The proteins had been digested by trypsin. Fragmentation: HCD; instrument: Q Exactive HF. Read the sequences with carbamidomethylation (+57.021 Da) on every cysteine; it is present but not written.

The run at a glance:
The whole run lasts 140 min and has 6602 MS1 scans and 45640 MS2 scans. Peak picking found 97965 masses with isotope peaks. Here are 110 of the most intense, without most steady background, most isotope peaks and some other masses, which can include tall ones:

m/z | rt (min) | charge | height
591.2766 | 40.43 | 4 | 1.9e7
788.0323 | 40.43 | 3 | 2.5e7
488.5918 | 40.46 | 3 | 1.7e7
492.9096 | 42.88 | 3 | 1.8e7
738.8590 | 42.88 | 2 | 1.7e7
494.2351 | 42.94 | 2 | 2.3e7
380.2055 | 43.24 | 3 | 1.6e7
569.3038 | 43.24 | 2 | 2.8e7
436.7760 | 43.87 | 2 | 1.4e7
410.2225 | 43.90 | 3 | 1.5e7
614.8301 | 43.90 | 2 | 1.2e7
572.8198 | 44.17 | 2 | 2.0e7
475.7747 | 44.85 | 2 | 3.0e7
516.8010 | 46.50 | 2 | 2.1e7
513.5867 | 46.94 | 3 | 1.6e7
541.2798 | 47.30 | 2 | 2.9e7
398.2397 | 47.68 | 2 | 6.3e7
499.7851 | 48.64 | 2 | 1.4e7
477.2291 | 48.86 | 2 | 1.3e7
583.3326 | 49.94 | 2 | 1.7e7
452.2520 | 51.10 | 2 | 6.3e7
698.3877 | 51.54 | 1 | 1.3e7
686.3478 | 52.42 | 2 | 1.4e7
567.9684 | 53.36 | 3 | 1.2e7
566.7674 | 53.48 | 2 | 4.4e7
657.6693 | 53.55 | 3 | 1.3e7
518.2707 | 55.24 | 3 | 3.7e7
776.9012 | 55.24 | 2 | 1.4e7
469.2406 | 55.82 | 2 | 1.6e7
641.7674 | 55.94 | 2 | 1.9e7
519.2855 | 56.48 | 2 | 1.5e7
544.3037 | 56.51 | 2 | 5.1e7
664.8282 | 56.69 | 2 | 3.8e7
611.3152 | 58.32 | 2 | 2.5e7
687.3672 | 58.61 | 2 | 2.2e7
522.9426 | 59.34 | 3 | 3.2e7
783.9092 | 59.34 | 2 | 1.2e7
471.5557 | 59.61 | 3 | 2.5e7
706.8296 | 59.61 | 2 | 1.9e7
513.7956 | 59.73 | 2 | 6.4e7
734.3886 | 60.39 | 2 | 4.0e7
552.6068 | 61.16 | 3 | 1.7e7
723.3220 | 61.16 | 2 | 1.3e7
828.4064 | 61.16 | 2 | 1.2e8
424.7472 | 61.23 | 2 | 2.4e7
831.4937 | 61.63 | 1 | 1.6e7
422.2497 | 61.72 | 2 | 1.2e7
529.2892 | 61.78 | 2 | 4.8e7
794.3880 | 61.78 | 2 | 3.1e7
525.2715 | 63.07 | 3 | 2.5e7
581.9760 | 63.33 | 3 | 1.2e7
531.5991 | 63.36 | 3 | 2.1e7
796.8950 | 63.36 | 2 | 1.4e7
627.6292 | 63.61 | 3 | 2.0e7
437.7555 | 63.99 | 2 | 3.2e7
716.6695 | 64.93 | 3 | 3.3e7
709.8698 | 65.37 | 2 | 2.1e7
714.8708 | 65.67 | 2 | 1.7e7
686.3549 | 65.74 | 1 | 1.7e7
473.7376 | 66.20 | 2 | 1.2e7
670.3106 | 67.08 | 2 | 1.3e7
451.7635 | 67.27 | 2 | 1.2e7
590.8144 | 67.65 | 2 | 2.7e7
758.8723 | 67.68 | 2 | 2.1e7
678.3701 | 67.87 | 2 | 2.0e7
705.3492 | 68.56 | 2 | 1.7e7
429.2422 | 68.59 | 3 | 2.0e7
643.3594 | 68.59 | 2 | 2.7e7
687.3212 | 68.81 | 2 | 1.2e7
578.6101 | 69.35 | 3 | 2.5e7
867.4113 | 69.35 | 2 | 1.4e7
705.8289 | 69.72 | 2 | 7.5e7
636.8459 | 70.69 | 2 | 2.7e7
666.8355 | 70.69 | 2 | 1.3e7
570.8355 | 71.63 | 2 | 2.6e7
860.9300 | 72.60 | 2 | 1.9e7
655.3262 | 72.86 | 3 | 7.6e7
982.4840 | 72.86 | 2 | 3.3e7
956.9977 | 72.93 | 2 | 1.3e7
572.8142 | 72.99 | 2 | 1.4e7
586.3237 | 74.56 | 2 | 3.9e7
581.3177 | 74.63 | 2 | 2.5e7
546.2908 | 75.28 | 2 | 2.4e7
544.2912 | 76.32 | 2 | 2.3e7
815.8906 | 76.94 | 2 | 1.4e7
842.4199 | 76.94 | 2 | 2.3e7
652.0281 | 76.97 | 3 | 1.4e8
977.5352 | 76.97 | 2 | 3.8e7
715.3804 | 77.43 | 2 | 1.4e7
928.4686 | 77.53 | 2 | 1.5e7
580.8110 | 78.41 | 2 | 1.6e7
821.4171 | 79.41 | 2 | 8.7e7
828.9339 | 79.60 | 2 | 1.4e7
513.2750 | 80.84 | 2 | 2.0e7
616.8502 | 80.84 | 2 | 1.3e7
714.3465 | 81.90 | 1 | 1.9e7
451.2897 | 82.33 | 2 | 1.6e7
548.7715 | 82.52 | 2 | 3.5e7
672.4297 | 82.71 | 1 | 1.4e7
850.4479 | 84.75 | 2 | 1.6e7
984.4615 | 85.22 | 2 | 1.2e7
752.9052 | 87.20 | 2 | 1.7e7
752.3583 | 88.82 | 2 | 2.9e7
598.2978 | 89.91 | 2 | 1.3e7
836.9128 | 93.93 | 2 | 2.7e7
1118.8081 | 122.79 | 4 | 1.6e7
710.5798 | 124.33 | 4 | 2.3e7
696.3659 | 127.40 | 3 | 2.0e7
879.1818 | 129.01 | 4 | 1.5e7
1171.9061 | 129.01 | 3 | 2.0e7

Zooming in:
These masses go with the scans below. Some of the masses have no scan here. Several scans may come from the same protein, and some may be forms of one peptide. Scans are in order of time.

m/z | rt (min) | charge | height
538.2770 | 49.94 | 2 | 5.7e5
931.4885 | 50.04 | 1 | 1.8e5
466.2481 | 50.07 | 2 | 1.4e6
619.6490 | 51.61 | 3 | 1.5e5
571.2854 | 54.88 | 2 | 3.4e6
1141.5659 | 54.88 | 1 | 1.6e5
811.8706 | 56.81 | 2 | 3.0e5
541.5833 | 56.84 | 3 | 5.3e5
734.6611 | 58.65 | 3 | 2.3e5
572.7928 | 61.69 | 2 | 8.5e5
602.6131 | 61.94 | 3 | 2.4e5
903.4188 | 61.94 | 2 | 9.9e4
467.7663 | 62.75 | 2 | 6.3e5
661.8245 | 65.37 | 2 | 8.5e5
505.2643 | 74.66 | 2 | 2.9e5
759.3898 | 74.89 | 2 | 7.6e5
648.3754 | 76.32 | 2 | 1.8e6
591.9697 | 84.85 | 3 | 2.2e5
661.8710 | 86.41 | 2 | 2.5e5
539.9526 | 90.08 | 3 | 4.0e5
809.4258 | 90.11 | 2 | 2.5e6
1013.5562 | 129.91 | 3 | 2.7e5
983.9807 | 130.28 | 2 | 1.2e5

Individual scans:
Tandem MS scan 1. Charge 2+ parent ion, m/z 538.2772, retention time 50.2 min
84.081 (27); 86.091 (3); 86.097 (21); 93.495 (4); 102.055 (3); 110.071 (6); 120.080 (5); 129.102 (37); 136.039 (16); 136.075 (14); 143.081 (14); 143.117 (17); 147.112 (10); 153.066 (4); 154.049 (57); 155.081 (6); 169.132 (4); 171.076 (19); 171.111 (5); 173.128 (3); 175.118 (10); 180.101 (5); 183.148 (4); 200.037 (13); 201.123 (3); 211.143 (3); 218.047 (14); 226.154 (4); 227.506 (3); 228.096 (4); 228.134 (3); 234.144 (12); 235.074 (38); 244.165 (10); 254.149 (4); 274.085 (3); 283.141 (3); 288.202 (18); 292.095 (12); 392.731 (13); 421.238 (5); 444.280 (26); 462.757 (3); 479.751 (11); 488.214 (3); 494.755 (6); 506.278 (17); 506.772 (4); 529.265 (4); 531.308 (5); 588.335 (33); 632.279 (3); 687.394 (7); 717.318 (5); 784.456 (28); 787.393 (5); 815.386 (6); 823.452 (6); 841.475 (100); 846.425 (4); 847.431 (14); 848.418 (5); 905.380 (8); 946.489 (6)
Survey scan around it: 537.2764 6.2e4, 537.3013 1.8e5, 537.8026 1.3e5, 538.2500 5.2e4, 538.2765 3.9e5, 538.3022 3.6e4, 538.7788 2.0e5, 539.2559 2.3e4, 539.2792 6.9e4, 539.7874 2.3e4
Identified fragments:
* 841.475 = y9
* 235.074 = b2
* 129.102 = y1-H2O
* 588.335 = y6
* 784.456 = y8
* 84.081 = immonium K-NH3
* 444.280 = y4
* 86.097 = immonium L/I
* 171.076 = b2-CH4SO
* 506.278 = precursor-CH4SO^2
* 392.731 = y8^2
* 292.095 = b3
* 234.144 = y2
* 147.112 = y1
* 687.394 = y7
* 823.452 = y9-H2O
* 155.081 = int(GP)
* 494.755 = y10^2
* 421.238 = y9^2
* 531.308 = y5
* 183.148 = int(PL-CO)
* 228.096 = b3-CH4SO
* 529.265 = precursor-H2O^2
* 254.149 = int(GPV)
* 462.757 = y10-CH4SO^2
* 274.085 = b3-H2O
* 173.128 = int(LS-CO)
* 211.143 = int(PL)
* 201.123 = int(LS)
* 632.279 = b7
* 488.214 = b5
Suggested sequence: SM[Oxidation]GPVGSPLSK (99%)

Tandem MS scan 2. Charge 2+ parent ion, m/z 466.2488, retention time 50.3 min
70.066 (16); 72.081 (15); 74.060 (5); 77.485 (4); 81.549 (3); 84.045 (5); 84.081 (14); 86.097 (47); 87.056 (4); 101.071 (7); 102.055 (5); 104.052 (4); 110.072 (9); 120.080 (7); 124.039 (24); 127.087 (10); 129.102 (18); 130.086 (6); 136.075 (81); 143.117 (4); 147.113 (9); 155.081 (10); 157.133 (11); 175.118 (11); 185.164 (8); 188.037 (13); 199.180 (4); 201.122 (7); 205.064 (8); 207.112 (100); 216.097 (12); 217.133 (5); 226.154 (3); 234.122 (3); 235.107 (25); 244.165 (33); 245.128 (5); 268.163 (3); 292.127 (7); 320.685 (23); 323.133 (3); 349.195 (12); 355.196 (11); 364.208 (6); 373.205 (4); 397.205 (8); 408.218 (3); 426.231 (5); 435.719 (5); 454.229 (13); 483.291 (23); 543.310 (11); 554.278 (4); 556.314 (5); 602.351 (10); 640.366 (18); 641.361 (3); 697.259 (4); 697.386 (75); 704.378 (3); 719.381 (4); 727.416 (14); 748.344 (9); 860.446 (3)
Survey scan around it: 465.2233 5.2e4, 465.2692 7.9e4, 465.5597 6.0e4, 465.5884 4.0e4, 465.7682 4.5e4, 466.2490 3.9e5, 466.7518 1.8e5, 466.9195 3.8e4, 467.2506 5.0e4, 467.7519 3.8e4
Identified fragments:
* 207.112 = a2
* 136.075 = immonium Y
* 697.386 = y7
* 86.097 = immonium L/I
* 244.165 = y2
* 235.107 = b2
* 320.685 = y6^2
* 129.102 = y1-H2O
* 640.366 = y6
* 70.066 = immonium P
* 84.081 = immonium K-NH3
* 349.195 = y7^2
* 543.310 = y5
* 355.196 = y3-H2O
* 155.081 = int(GP)
* 127.087 = int(GP-CO)
* 147.113 = y1
* 397.205 = int(PGLE)
* 292.127 = b3
* 130.086 = y1-NH3
* 84.045 = immonium E-H2O
* 102.055 = immonium E
* 373.205 = y3
* 860.446 = y8
* 268.163 = int(PGL)
* 226.154 = y2-H2O
Suggested sequence: AYGPGLEPK (99%)

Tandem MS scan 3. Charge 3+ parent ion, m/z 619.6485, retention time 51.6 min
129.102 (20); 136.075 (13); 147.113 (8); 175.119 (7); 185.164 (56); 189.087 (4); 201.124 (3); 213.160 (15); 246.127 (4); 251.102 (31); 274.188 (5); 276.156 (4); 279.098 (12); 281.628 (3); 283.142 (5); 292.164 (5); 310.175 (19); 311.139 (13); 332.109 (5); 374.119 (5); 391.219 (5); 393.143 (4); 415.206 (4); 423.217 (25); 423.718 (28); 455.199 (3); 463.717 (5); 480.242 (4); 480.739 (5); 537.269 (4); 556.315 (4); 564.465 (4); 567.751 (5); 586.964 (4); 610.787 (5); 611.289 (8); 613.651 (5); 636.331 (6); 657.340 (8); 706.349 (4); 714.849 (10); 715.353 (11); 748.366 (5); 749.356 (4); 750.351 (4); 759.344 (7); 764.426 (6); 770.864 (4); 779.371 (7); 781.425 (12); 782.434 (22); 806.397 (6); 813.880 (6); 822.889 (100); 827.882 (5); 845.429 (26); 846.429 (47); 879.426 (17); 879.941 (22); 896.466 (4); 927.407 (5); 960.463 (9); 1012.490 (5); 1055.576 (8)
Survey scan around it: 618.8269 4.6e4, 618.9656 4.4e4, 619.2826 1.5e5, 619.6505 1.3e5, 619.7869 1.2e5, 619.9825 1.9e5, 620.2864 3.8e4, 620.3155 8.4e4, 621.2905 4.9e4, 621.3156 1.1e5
Identified fragments:
* 822.889 = y13^2
* 185.164 = a2
* 423.217 = y3
* 129.102 = y1-H2O
* 213.160 = b2
* 136.075 = immonium Y
* 715.353 = y11^2 iso1
* 714.849 = y11^2
* 657.340 = y10^2
* 147.113 = y1
* 1055.576 = y8
* 764.426 = y6
* 636.331 = y5
* 813.880 = y13-H2O^2
* 613.651 = precursor-H2O^3
* 374.119 = int(DEE)
* 332.109 = int(TDD)
* 537.269 = y4
* 706.349 = y11-NH3^2
* 276.156 = y2
Suggested sequence: IVTDDEEYKKVNFEK (99%)

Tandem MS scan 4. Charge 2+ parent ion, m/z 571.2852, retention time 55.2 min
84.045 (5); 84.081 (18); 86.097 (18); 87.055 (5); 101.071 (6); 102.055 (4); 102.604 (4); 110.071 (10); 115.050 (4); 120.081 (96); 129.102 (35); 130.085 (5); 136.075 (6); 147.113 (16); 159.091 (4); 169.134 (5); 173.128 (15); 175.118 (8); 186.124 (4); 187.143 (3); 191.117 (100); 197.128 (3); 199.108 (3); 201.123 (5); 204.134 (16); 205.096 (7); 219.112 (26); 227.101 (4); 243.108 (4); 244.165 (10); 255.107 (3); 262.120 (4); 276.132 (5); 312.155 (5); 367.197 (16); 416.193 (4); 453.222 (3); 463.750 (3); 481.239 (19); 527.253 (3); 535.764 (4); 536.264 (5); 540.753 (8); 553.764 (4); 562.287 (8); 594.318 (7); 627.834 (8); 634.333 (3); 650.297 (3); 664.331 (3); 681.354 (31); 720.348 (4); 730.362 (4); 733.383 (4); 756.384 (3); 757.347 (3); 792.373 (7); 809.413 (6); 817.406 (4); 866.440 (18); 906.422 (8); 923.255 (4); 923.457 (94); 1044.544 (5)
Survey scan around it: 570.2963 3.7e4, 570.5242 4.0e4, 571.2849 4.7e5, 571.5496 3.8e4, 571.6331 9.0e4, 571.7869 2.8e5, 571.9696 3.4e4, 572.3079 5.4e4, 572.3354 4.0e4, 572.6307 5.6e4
Identified fragments:
* 191.117 = a2
* 120.081 = immonium F
* 923.457 = y9
* 129.102 = y1-H2O
* 681.354 = y6
* 219.112 = b2
* 481.239 = y4
* 84.081 = immonium K-NH3
* 866.440 = y8
* 86.097 = immonium L/I
* 367.197 = y3
* 147.113 = y1
* 204.134 = y2
* 173.128 = int(SI-CO)
* 906.422 = y9-NH3
* 594.318 = y5
* 205.096 = int(FG)
* 136.075 = immonium Y
* 101.071 = immonium Q
* 809.413 = y7
* 276.132 = b3
* 201.123 = int(SI)
* 84.045 = immonium Q-NH3
* 130.085 = y1-NH3
* 87.055 = immonium N
* 536.264 = y10^2 iso1
* 115.050 = int(GG)
* 535.764 = y10^2
* 243.108 = int(GGQ)
* 186.124 = y2-H2O
* 262.120 = int(FGG)
* 527.253 = y10-NH3^2
* 453.222 = y9-H2O^2
* 664.331 = y6-NH3
Suggested sequence: AFGGQSINYGK (99%)

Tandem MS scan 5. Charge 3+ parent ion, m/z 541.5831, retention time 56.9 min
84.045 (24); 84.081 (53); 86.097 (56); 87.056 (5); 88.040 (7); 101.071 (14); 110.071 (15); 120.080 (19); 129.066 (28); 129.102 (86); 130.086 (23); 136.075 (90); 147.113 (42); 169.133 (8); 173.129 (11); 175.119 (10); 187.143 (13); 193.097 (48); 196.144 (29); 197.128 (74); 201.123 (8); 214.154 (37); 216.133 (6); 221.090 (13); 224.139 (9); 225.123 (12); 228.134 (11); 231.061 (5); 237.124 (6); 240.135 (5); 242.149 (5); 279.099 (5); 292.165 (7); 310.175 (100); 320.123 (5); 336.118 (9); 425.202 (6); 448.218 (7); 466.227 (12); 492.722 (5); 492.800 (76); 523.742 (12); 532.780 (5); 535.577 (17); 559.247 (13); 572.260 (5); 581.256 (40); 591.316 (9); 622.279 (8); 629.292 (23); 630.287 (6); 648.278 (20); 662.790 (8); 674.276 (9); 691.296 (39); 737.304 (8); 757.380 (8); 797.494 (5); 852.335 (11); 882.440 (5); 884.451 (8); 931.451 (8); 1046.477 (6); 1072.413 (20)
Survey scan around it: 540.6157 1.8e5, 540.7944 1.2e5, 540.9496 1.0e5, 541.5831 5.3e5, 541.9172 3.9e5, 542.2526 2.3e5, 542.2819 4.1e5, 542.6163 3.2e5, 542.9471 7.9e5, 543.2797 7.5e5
Identified fragments:
* 310.175 = y2
* 136.075 = immonium Y
* 129.102 = y1-H2O
* 86.097 = immonium L/I
* 84.081 = immonium K-NH3
* 193.097 = int(GY-CO)
* 147.113 = y1
* 581.256 = y10^2
* 691.296 = y12^2
* 214.154 = a2
* 84.045 = immonium Q-NH3
* 130.086 = y1-NH3
* 629.292 = y5
* 648.278 = b12-H2O^2
* 120.080 = immonium F
* 535.577 = precursor-H2O^3
* 101.071 = a1
* 559.247 = b5-H2O
* 221.090 = int(GY)
* 225.123 = b2-NH3
* 523.742 = y9^2
* 466.227 = y8^2
* 336.118 = int(GYD)
* 674.276 = b6-H2O
* 224.139 = b2-H2O
* 931.451 = y8
* 757.380 = y6
* 662.790 = y11^2
* 292.165 = y2-H2O
* 88.040 = immonium D
* 448.218 = int(KGFD)
* 216.133 = int(SK)
* 425.202 = y3
* 1046.477 = y9
* 242.149 = b2
* 231.061 = int(DD)
* 320.123 = int(GFD)
* 279.099 = int(YD)
Suggested sequence: QIGYDDSSKGFDYK (99%)

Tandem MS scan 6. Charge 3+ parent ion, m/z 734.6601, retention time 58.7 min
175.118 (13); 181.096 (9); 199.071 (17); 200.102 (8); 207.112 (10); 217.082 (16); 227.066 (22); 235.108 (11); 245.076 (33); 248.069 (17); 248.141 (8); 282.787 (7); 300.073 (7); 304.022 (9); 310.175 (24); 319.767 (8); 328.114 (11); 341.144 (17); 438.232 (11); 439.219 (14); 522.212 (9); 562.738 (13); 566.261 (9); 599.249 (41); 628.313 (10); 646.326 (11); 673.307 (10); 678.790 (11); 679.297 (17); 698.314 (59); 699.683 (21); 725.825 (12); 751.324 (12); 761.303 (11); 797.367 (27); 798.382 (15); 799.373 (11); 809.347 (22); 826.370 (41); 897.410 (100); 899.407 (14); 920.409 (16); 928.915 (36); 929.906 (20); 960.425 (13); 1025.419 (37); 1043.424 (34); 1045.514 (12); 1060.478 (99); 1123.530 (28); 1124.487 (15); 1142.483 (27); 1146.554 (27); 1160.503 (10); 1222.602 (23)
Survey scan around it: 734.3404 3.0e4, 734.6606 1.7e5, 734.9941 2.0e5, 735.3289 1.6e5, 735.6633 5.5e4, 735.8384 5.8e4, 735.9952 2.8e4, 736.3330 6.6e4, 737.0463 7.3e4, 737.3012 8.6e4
Identified fragments:
* 897.410 = y7
* 1060.478 = y8
* 698.314 = y5
* 826.370 = y6
* 599.249 = y4
* 1025.419 = b9-H2O
* 928.915 = y15^2
* 1043.424 = b9
* 245.076 = b2
* 1142.483 = b10
* 310.175 = y2
* 227.066 = b2-H2O
* 809.347 = y6-NH3
* 341.144 = y5-NH3^2
* 920.409 = y15-NH3^2
* 217.082 = a2
* 1124.487 = b10-H2O
* 439.219 = y3
* 562.738 = b10-H2O^2
* 328.114 = b3-H2O
* 235.108 = int(YA)
* 207.112 = int(YA-CO)
* 522.212 = b9^2
* 200.102 = int(AQ)
Suggested sequence: EDTPENKDNVYAQVCEYK (99%)

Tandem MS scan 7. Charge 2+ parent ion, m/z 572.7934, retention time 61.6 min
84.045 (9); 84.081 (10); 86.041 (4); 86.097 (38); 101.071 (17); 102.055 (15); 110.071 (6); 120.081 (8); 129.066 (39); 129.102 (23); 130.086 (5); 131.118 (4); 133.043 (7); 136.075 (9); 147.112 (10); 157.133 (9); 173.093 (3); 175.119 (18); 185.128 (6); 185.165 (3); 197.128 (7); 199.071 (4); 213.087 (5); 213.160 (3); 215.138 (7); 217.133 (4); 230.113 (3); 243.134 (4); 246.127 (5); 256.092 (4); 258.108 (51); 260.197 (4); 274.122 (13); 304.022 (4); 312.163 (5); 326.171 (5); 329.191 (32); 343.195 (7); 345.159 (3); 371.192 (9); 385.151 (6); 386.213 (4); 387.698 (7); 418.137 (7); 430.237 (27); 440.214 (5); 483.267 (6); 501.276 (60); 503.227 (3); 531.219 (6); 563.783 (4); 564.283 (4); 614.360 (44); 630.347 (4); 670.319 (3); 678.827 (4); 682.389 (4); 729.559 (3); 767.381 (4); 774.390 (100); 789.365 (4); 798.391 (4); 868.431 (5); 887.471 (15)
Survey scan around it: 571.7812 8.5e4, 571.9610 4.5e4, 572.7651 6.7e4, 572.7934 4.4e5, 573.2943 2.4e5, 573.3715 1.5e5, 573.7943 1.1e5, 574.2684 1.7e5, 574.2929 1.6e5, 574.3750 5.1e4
Identified fragments:
* 774.390 = y7
* 501.276 = y5
* 258.108 = b3
* 614.360 = y6
* 129.066 = b2
* 86.097 = immonium L/I
* 329.191 = y3
* 430.237 = y4
* 175.119 = y1
* 101.071 = a2
* 887.471 = y8
* 102.055 = immonium E
* 274.122 = int(IC)
* 371.192 = b4
* 84.045 = immonium E-H2O
* 157.133 = int(IA-CO)
* 343.195 = a4
* 215.138 = int(EI-CO)
* 133.043 = immonium C(cam)
* 387.698 = y7^2
* 483.267 = y5-H2O
* 531.219 = b5
* 185.128 = int(IA)
* 246.127 = int(IC-CO)
* 312.163 = y3-NH3
* 564.283 = precursor-NH3^2
* 563.783 = precursor-H2O^2
* 243.134 = int(EI)
* 503.227 = a5
* 173.093 = int(AT)
* 345.159 = int(CIA)
* 230.113 = a3
Suggested sequence: GAEICIATPGR (99%)

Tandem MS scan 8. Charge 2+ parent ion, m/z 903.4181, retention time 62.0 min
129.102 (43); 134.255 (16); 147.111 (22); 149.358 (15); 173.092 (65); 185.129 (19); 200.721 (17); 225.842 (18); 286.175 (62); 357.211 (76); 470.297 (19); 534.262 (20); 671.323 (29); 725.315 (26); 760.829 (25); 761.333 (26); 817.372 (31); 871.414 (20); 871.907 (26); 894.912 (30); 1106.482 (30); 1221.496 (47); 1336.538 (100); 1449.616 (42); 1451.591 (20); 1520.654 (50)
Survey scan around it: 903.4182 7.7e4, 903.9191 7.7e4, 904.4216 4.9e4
Identified fragments:
* 1336.538 = y10
* 357.211 = b4
* 173.092 = b2
* 286.175 = b3
* 1520.654 = y12
* 1221.496 = y9
* 129.102 = y1-H2O
* 1449.616 = y11
* 817.372 = y13^2
* 1106.482 = y8
* 894.912 = precursor-NH3^2
* 671.323 = y5
* 761.333 = y12^2 iso1
* 725.315 = y11^2
* 760.829 = y12^2
* 147.111 = y1
* 534.262 = y4
* 470.297 = b5
* 185.129 = int(AI)
Suggested sequence: TAIAIDDCQFHQCVK (99%)

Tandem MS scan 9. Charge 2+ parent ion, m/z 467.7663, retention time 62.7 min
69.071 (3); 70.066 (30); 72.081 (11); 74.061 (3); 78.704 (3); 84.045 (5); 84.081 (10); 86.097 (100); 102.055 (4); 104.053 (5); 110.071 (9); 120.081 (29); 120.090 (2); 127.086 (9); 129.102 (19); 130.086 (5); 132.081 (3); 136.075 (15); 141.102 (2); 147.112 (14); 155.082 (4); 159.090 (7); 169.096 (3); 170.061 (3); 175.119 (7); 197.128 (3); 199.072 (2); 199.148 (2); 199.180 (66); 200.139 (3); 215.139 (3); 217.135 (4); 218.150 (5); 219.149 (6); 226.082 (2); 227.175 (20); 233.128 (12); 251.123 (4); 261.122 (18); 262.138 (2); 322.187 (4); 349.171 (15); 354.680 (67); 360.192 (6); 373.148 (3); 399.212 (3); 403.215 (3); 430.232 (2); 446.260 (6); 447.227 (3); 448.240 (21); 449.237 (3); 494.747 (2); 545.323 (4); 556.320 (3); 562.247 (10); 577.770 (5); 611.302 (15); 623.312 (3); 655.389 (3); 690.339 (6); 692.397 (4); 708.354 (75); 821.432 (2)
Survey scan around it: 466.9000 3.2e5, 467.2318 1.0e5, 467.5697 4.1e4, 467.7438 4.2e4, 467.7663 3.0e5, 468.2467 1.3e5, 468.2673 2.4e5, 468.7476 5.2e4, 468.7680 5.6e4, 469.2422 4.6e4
Identified fragments:
* 86.097 = immonium L/I
* 708.354 = y6
* 354.680 = y6^2
* 199.180 = a2
* 70.066 = immonium P
* 448.240 = y4
* 227.175 = b2
* 129.102 = y1-H2O
* 261.122 = int(PY)
* 611.302 = y5
* 136.075 = immonium Y
* 349.171 = y3
* 147.112 = y1
* 233.128 = int(PY-CO)
* 72.081 = immonium V
* 84.081 = immonium K-NH3
* 562.247 = int(PYVSD)
* 360.192 = int(PYV)
* 690.339 = y6-H2O
* 130.086 = y1-NH3
* 430.232 = y4-H2O
* 821.432 = y7
* 262.138 = y2
Suggested sequence: ILPYVSDK (98%)

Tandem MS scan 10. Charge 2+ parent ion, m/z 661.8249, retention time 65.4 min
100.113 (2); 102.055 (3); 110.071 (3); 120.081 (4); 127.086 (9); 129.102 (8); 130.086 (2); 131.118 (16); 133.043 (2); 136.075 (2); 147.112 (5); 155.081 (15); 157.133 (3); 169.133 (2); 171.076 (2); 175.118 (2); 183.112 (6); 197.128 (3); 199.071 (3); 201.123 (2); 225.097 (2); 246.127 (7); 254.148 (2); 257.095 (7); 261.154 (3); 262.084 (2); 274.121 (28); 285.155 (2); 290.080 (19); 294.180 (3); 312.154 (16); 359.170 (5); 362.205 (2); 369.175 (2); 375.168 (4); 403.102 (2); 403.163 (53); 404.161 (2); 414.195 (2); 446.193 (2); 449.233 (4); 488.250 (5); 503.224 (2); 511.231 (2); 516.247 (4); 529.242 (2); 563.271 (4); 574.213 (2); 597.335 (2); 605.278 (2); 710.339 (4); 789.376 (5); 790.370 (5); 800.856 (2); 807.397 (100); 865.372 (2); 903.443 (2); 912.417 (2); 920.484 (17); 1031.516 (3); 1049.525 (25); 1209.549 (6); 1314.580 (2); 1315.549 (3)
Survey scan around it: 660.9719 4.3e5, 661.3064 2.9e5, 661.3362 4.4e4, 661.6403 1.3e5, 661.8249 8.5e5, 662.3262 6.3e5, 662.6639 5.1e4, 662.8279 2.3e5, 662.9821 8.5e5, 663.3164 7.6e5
Identified fragments:
* 807.397 = y7
* 403.163 = b3
* 274.121 = b2
* 1049.525 = y9
* 290.080 = int(CE)
* 920.484 = y8
* 129.102 = y1-H2O
* 246.127 = a2
* 1209.549 = y10
* 488.250 = a4
* 790.370 = y7-NH3
* 359.170 = int(PFN)
* 147.112 = y1
* 789.376 = y7-H2O
* 516.247 = b4
* 449.233 = y4
* 375.168 = a3
* 710.339 = y6
* 563.271 = y5
* 120.081 = immonium F
* 261.154 = y2
* 102.055 = immonium E
* 1031.516 = y9-H2O
* 262.084 = int(CE-CO)
* 130.086 = y1-NH3
* 605.278 = y10^2
* 362.205 = y3
* 133.043 = immonium C(cam)
* 903.443 = y8-NH3
Suggested sequence: ICEIPFNSTNK (99%)

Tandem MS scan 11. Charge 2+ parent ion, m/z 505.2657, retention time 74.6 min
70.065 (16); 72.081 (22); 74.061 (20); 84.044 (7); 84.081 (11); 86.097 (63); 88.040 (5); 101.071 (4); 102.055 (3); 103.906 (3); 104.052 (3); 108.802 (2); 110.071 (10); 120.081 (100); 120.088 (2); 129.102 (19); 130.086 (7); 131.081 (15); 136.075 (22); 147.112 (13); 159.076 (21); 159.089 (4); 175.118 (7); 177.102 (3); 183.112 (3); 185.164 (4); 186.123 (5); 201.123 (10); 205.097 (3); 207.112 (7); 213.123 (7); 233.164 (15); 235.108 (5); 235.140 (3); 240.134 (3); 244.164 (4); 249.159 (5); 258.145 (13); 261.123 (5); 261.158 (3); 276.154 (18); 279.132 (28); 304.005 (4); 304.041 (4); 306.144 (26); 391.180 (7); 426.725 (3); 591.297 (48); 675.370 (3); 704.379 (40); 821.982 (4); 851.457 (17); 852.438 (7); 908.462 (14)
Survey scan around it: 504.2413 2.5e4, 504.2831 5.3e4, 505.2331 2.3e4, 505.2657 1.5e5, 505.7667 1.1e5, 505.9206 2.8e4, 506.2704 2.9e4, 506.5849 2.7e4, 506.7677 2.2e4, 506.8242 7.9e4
Identified fragments:
* 120.081 = immonium F
* 86.097 = immonium L/I
* 591.297 = y5
* 704.379 = y6
* 306.144 = b3
* 159.076 = b2
* 74.061 = a1
* 129.102 = y1-H2O
* 276.154 = y2
* 233.164 = int(FL-CO)
* 131.081 = a2
* 908.462 = y8
* 147.112 = y1
* 258.145 = y2-H2O
* 84.081 = immonium K-NH3
* 201.123 = int(LS)
* 130.086 = y1-NH3
* 84.044 = immonium E-H2O
* 391.180 = y3
* 88.040 = immonium D
* 261.158 = int(FL)
* 205.097 = int(GF)
* 183.112 = int(LS-H2O)
* 102.055 = immonium E
* 177.102 = int(GF-CO)
Suggested sequence: TGFLSLDEK (98%)

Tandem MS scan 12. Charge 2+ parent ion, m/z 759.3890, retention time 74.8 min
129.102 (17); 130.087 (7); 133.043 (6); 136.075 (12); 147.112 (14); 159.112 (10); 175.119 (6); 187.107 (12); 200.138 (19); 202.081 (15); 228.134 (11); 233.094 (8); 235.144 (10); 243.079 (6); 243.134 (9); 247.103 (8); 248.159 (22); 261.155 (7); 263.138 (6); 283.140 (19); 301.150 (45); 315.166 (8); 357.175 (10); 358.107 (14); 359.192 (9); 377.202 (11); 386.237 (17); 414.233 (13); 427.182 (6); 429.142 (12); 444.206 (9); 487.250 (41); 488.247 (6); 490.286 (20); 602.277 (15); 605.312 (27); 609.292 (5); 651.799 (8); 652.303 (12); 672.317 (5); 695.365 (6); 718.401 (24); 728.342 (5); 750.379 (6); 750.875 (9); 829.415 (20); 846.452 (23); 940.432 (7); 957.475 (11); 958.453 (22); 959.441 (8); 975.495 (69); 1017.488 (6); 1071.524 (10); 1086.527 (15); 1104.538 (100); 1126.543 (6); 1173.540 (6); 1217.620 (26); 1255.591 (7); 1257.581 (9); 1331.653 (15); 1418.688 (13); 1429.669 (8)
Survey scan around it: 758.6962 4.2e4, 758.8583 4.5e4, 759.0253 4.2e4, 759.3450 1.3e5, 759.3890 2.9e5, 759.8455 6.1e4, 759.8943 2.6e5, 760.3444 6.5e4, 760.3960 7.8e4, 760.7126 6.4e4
Identified fragments:
* 1104.538 = y9
* 975.495 = y8
* 301.150 = b3
* 605.312 = y5
* 1217.620 = y10
* 718.401 = y6
* 846.452 = y7
* 248.159 = y2
* 283.140 = b3-H2O
* 200.138 = int(NL-CO)
* 386.237 = a4
* 129.102 = y1-H2O
* 202.081 = int(SN)
* 1086.527 = y9-H2O
* 1331.653 = y11
* 147.112 = y1
* 414.233 = b4
* 1418.688 = y12
* 187.107 = b2
* 228.134 = int(NL)
* 377.202 = y3
* 159.112 = a2
* 357.175 = int(NLE)
* 359.192 = y3-H2O
* 243.134 = int(LE)
* 444.206 = int(SNLE)
* 750.875 = precursor-NH3^2
* 315.166 = int(SNL)
* 130.087 = y1-NH3
* 488.247 = y8^2
* 750.379 = precursor-H2O^2
* 672.317 = b6
Suggested sequence: VSNLEEQLD[Methyl]VETK (60%) or VSNLEEQLDVE[Methyl]TK (5%) or other (35%)
Too few site-determining ions to place the modification firmly.

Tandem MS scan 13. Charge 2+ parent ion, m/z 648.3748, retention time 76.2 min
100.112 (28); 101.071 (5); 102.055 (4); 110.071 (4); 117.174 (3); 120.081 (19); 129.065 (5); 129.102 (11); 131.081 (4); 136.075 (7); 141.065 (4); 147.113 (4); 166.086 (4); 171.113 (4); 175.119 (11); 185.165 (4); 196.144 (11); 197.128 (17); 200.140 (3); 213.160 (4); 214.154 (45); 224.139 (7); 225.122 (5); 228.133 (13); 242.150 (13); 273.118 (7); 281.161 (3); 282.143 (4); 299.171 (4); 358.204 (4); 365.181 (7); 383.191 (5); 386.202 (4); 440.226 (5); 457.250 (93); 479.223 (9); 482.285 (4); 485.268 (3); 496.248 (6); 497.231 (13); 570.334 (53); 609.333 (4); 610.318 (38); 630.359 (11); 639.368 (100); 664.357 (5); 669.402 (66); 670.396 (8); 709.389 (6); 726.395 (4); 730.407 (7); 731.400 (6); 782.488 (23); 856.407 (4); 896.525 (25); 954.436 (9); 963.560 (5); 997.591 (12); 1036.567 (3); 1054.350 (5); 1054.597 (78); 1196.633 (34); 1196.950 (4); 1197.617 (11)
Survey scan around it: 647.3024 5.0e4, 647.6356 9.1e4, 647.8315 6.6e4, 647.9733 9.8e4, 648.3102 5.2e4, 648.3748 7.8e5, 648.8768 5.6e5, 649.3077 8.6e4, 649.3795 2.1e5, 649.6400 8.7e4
Identified fragments:
* 639.368 = precursor-H2O^2
* 457.250 = y5
* 1054.597 = y11
* 669.402 = y7
* 570.334 = y6
* 214.154 = a2
* 610.318 = b6-NH3
* 896.525 = y9
* 782.488 = y8
* 242.150 = b2
* 228.133 = int(NL)
* 497.231 = b5-NH3
* 175.119 = y1
* 224.139 = b2-H2O
* 273.118 = int(GTN)
* 709.389 = b7-NH3
* 496.248 = b5-H2O
* 225.122 = b2-NH3
* 101.071 = a1
* 383.191 = b4-NH3
* 440.226 = y5-NH3
* 129.065 = int(GA)
* 282.143 = b3-NH3
* 171.113 = int(LG)
* 609.333 = b6-H2O
* 185.165 = int(LV-CO)
* 299.171 = b3
* 213.160 = int(LV)
* 386.202 = int(LGTN)
* 200.140 = int(NL-CO)
* 281.161 = b3-H2O
Suggested sequence: QLGTNLVIPGGAR (99%)

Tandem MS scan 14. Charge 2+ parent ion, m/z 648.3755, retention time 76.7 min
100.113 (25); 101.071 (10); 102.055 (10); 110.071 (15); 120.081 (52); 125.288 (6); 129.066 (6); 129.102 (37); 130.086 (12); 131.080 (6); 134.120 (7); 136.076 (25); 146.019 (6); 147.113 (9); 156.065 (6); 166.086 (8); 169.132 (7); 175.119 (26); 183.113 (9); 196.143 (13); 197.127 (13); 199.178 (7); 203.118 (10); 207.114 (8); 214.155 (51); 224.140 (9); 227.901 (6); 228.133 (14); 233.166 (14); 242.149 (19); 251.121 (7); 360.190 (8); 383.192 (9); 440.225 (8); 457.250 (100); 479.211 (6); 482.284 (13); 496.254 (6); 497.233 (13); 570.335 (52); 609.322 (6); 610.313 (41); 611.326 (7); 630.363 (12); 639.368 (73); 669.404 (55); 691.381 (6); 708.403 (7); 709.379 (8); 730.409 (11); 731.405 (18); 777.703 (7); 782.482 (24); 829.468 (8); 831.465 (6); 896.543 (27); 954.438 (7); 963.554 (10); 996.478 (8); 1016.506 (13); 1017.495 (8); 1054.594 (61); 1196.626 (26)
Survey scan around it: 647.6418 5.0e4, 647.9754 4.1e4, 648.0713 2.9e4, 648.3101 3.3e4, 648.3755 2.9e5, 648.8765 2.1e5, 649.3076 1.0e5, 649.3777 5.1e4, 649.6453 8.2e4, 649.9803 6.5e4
Same precursor as scan 13 and at about the same time. Shared peaks include scan 13's b2, y1, y5, y6, y7, y8 and y11.
Identified fragments:
* 457.250 = y5
* 639.368 = precursor-H2O^2
* 1054.594 = y11
* 669.404 = y7
* 570.335 = y6
* 214.155 = a2
* 610.313 = b6-NH3
* 175.119 = y1
* 782.482 = y8
* 242.149 = b2
* 228.133 = int(NL)
* 497.233 = b5-NH3
* 101.071 = a1
* 224.140 = b2-H2O
* 383.192 = b4-NH3
* 440.225 = y5-NH3
* 709.379 = b7-NH3
* 708.403 = b7-H2O
* 496.254 = b5-H2O
* 129.066 = int(GA)
Suggested sequence: QLGTNLVIPGGAR (99%)

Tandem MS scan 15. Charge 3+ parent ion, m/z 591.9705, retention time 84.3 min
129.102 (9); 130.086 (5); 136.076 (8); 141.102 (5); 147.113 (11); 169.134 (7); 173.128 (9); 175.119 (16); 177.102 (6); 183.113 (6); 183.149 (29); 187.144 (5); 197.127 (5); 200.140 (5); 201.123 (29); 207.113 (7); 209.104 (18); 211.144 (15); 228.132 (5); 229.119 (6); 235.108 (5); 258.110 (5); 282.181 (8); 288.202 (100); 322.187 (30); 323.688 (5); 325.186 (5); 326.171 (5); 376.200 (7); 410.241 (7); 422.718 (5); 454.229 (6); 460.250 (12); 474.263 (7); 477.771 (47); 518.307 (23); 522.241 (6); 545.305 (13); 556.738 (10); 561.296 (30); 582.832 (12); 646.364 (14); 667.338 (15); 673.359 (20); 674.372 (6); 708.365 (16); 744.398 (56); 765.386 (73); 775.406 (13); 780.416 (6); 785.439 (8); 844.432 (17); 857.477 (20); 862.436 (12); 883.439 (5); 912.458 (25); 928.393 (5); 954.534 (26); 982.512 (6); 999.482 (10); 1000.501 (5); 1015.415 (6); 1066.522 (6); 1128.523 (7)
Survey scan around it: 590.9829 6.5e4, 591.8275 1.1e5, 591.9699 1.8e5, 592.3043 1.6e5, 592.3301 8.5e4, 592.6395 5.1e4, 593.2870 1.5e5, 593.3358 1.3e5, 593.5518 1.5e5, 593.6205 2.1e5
Identified fragments: nothing assigned
Suggested sequence: unidentified

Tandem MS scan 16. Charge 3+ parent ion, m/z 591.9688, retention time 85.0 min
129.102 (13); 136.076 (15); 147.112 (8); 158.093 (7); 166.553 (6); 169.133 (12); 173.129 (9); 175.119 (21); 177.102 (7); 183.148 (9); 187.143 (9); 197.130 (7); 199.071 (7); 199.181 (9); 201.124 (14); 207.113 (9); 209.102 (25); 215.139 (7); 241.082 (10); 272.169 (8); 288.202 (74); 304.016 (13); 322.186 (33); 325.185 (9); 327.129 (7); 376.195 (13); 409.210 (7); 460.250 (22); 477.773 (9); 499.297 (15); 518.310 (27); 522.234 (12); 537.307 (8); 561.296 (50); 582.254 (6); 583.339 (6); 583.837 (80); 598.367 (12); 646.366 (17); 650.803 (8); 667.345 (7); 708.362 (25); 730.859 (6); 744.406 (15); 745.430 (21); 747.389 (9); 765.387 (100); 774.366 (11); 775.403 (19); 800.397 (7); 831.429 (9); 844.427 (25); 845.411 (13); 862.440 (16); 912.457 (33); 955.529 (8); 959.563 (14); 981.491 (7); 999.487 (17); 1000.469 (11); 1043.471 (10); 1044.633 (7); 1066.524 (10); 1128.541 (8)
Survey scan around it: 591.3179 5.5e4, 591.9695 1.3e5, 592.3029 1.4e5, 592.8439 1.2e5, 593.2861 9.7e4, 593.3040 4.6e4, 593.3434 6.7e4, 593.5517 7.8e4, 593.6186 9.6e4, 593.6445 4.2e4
Identified fragments: nothing assigned
Suggested sequence: unidentified

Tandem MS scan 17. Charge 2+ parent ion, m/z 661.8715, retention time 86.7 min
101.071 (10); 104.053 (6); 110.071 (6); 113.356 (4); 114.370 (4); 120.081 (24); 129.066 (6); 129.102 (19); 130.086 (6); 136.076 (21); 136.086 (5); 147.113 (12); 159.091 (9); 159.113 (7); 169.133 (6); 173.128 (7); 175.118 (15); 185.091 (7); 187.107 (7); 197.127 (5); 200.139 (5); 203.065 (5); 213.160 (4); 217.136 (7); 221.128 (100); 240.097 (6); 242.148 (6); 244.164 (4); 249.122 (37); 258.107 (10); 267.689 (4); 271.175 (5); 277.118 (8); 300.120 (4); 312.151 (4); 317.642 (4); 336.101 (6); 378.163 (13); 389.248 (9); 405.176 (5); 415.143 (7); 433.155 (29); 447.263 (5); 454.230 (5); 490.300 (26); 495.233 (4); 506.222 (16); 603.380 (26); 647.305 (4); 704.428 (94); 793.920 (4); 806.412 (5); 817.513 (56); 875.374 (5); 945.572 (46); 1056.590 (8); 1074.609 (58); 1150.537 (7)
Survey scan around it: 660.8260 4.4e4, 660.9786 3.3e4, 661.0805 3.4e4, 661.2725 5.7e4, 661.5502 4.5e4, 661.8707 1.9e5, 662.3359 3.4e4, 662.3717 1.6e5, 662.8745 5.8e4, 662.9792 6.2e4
Identified fragments:
* 221.128 = a2
* 1074.609 = y9
* 817.513 = y7
* 945.572 = y8
* 249.122 = b2
* 120.081 = immonium F
* 129.102 = y1-H2O
* 506.222 = b4
* 378.163 = b3
* 147.113 = y1
* 258.107 = int(EQ)
* 101.071 = immonium Q
* 1056.590 = y9-H2O
* 277.118 = int(FE)
* 240.097 = int(EQ-H2O)
* 130.086 = y1-NH3
* 405.176 = int(FEQ)
* 200.139 = int(AK)
Suggested sequence: TFEQAKEKITK (50%) or other (50%)

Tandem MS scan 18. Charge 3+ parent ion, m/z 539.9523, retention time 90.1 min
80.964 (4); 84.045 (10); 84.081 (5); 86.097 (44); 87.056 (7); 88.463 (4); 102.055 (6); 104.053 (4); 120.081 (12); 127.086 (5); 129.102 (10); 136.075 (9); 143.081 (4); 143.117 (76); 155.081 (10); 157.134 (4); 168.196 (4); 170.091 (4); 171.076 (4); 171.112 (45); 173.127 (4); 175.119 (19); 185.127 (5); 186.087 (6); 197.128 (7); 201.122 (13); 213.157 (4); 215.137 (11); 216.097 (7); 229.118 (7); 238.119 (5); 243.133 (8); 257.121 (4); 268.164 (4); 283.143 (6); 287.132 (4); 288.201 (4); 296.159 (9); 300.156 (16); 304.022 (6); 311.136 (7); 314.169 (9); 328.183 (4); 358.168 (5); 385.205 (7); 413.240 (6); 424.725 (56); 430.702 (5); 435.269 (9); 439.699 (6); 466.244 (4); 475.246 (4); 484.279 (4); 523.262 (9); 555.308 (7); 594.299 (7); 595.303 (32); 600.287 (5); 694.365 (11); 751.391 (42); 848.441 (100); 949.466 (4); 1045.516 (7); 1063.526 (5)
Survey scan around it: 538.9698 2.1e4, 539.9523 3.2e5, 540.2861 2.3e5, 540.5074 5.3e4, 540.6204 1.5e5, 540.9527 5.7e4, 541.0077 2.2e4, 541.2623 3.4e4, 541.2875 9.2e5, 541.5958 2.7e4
Identified fragments:
* 848.441 = y7
* 143.117 = a2
* 424.725 = y7^2
* 171.112 = b2
* 86.097 = immonium L/I
* 751.391 = y6
* 595.303 = y4
* 175.119 = y1
* 300.156 = b3
* 201.122 = int(VE-CO)
* 120.081 = immonium F
* 694.365 = y5
* 215.137 = int(EL-CO)
* 84.045 = immonium E-H2O
* 155.081 = int(PG)
* 523.262 = y9-H2O^2
* 296.159 = int(ELA-H2O)
* 435.269 = y3
* 314.169 = int(ELA)
* 243.133 = int(EL)
* 229.118 = int(VE)
* 385.205 = int(ELAA)
* 216.097 = int(NT)
* 555.308 = b6
* 594.299 = y11-H2O^2
* 1045.516 = y9-H2O
* 87.056 = immonium N
* 413.240 = b4
* 186.087 = int(AN)
* 102.055 = immonium E
* 185.127 = int(LA)
* 127.086 = int(PG-CO)
* 1063.526 = y9
* 358.168 = int(AANT)
* 143.081 = int(AA)
* 288.201 = y2
* 466.244 = y8-H2O^2
* 287.132 = int(ANT)
* 484.279 = b5
* 157.134 = int(LA-CO)
* 257.121 = int(AAN)
* 475.246 = y8^2
Suggested sequence: AVELAANTPGVCFIR (99%)

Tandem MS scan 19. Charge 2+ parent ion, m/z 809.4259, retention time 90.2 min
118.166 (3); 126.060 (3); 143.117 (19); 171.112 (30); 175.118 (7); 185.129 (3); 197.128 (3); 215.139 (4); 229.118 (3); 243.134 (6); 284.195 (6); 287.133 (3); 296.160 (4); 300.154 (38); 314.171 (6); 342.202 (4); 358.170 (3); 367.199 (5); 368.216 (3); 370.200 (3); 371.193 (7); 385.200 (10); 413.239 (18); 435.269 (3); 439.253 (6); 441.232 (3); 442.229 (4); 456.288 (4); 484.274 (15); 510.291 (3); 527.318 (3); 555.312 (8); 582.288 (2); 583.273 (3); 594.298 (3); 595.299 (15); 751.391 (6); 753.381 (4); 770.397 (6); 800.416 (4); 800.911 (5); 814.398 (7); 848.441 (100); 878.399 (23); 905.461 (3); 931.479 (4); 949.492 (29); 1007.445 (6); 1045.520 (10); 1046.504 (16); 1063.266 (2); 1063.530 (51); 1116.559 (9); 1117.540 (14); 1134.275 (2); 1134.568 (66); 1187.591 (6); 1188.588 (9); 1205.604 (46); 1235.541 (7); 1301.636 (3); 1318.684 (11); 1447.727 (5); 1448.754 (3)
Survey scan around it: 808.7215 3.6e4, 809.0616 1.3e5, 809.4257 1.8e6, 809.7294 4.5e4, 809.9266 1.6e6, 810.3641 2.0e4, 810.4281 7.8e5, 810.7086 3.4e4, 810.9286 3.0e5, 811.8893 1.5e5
The same neutral mass as scan 18, at another charge and at about the same time. Recurring here: that scan's b5, b6, y1, y3, y4, y6, y7 and y9.
Identified fragments:
* 848.441 = y7
* 1134.568 = y10
* 1063.530 = y9
* 1205.604 = y11
* 300.154 = b3
* 171.112 = b2
* 949.492 = y8
* 143.117 = a2
* 413.239 = b4
* 1046.504 = y9-NH3
* 595.299 = y4
* 484.274 = b5
* 1117.540 = y10-NH3
* 1318.684 = y12
* 1045.520 = y9-H2O
* 1116.559 = y10-H2O
* 1188.588 = y11-NH3
* 555.312 = b6
* 175.118 = y1
* 770.397 = b8
* 314.171 = int(ELA)
* 243.134 = int(EL)
* 1187.591 = y11-H2O
* 751.391 = y6
* 800.911 = precursor-NH3^2
* 1447.727 = y13
* 342.202 = int(VEL)
* 800.416 = precursor-H2O^2
* 296.160 = int(ELA-H2O)
* 215.139 = int(EL-CO)
* 931.479 = y8-H2O
* 753.381 = b8-NH3
* 229.118 = int(VE)
* 527.318 = a6
* 185.129 = int(LA)
* 594.298 = y11-H2O^2
* 287.133 = int(ANT)
* 435.269 = y3
* 358.170 = int(AANT)
Suggested sequence: AVELAANTPGVCFIR (99%)

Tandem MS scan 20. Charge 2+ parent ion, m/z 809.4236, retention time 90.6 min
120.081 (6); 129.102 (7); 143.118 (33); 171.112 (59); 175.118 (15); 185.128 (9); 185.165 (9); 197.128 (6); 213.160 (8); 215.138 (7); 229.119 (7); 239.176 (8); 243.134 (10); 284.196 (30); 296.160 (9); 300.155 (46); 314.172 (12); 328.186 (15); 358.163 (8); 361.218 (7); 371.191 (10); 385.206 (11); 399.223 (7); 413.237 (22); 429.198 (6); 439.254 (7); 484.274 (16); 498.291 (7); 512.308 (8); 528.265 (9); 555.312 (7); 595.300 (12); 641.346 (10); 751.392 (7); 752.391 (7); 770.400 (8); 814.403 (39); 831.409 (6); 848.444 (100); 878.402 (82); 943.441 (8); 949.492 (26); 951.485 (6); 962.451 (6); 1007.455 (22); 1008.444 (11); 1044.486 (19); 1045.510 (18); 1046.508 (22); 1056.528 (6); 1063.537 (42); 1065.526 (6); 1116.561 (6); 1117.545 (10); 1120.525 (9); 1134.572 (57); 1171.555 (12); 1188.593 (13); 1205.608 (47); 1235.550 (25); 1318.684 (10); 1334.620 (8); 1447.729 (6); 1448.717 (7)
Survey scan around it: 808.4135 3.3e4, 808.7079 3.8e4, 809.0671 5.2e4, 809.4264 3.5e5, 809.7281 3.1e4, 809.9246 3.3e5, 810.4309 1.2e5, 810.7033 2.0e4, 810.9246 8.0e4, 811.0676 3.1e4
The same neutral mass as scan 18, in a different charge state. Shared peaks include scan 18's b4, b5, b6, y1, y4, y6, y7 and y9.
Identified fragments:
* 848.444 = y7
* 171.112 = b2
* 1134.572 = y10
* 1205.608 = y11
* 300.155 = b3
* 1063.537 = y9
* 143.118 = a2
* 949.492 = y8
* 413.237 = b4
* 1046.508 = y9-NH3
* 1045.510 = y9-H2O
* 484.274 = b5
* 175.118 = y1
* 1188.593 = y11-NH3
* 595.300 = y4
* 314.172 = int(ELA)
* 385.206 = int(ELAA)
* 243.134 = int(EL)
* 1117.545 = y10-NH3
* 1318.684 = y12
* 296.160 = int(ELA-H2O)
* 185.128 = int(LA)
* 770.400 = b8
* 229.119 = int(VE)
* 752.391 = b8-H2O
* 555.312 = b6
* 751.392 = y6
* 215.138 = int(EL-CO)
* 831.409 = y7-NH3
* 1447.729 = y13
* 120.081 = immonium F
* 1116.561 = y10-H2O
Suggested sequence: AVELAANTPGVCFIR (99%)

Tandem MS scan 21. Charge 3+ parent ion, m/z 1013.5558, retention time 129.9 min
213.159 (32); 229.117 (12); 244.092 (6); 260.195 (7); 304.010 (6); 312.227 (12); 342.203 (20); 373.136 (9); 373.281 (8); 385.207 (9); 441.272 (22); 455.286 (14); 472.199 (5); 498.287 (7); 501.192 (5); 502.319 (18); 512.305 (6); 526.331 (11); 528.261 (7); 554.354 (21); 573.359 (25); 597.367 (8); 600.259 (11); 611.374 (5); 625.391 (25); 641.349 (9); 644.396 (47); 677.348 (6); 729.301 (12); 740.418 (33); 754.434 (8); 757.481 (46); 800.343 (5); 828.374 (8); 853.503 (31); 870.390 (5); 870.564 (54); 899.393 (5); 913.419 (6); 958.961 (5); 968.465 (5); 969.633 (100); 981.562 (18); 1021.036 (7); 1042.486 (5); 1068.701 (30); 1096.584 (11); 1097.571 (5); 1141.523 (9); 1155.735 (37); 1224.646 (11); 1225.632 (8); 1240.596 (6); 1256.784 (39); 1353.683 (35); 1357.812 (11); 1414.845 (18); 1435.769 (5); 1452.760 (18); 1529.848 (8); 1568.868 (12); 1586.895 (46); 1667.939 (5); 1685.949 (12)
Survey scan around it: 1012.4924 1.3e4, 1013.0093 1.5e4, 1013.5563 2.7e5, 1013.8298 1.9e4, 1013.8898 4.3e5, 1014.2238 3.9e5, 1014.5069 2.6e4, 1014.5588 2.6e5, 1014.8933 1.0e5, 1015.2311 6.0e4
Identified fragments:
* 969.633 = y9
* 870.564 = y8
* 644.396 = y6
* 757.481 = y7
* 1586.895 = y16
* 1256.784 = y12
* 1155.735 = y11
* 1353.683 = b12
* 740.418 = b7
* 213.159 = b2
* 853.503 = b8
* 1068.701 = y10
* 573.359 = y5
* 625.391 = b6
* 441.272 = b4
* 554.354 = b5
* 342.203 = int(LVE)
* 981.562 = b9
* 1414.845 = y14
* 1452.760 = b13
* 502.319 = y4
* 455.286 = int(LVEL)
* 1568.868 = y16-H2O
* 312.227 = b3
* 1685.949 = y17
* 229.117 = int(VE)
* 1096.584 = b10
* 1224.646 = b11
* 1357.812 = y13
* 385.207 = int(IAAE)
* 373.136 = int(DQE)
* 373.281 = y3
* 1021.036 = y20-NH3^2
* 260.195 = y2
* 244.092 = int(QD)
* 472.199 = int(DLQD)
* 501.192 = int(QDQE)
* 1667.939 = y17-H2O
Suggested sequence: VLVELADLQDQEVGDGTTSVVIIAAELLK (99%)

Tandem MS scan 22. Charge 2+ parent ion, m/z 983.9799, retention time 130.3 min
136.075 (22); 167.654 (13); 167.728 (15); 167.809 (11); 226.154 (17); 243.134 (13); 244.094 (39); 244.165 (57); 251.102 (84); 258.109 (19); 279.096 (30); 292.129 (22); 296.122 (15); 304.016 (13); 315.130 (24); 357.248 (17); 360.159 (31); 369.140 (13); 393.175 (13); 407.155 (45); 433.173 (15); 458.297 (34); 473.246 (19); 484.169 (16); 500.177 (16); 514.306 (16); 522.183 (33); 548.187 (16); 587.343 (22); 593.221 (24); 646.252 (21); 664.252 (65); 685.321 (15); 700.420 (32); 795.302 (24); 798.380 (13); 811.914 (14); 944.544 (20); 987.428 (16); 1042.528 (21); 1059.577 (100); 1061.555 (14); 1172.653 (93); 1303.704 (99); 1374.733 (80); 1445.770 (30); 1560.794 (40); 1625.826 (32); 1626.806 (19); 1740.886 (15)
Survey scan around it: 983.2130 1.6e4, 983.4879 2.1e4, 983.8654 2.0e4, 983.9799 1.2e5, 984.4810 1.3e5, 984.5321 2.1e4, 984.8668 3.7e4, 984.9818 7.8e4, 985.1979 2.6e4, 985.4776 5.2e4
Identified fragments: nothing assigned
Suggested sequence: not identified

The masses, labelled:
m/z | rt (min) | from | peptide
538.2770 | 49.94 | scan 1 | SM[Oxidation]GPVGSPLSK
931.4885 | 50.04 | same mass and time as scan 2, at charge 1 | AYGPGLEPK
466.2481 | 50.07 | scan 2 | AYGPGLEPK
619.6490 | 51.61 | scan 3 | IVTDDEEYKKVNFEK
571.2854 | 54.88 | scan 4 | AFGGQSINYGK
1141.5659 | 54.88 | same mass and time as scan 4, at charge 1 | AFGGQSINYGK
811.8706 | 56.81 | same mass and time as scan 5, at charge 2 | QIGYDDSSKGFDYK
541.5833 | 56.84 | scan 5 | QIGYDDSSKGFDYK
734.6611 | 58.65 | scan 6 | EDTPENKDNVYAQVCEYK
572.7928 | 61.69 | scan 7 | GAEICIATPGR
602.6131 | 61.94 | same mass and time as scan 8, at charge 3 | TAIAIDDCQFHQCVK
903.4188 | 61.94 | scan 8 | TAIAIDDCQFHQCVK
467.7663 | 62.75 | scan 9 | ILPYVSDK
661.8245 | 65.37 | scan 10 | ICEIPFNSTNK
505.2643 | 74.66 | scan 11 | TGFLSLDEK
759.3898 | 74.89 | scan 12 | VSNLEEQLD[Methyl]VETK (uncertain)
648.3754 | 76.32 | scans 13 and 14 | QLGTNLVIPGGAR
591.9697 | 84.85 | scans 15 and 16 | unassigned
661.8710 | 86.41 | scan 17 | TFEQAKEKITK (uncertain)
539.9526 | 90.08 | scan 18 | AVELAANTPGVCFIR
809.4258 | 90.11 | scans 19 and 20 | AVELAANTPGVCFIR
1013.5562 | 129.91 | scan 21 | VLVELADLQDQEVGDGTTSVVIIAAELLK
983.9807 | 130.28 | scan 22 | unassigned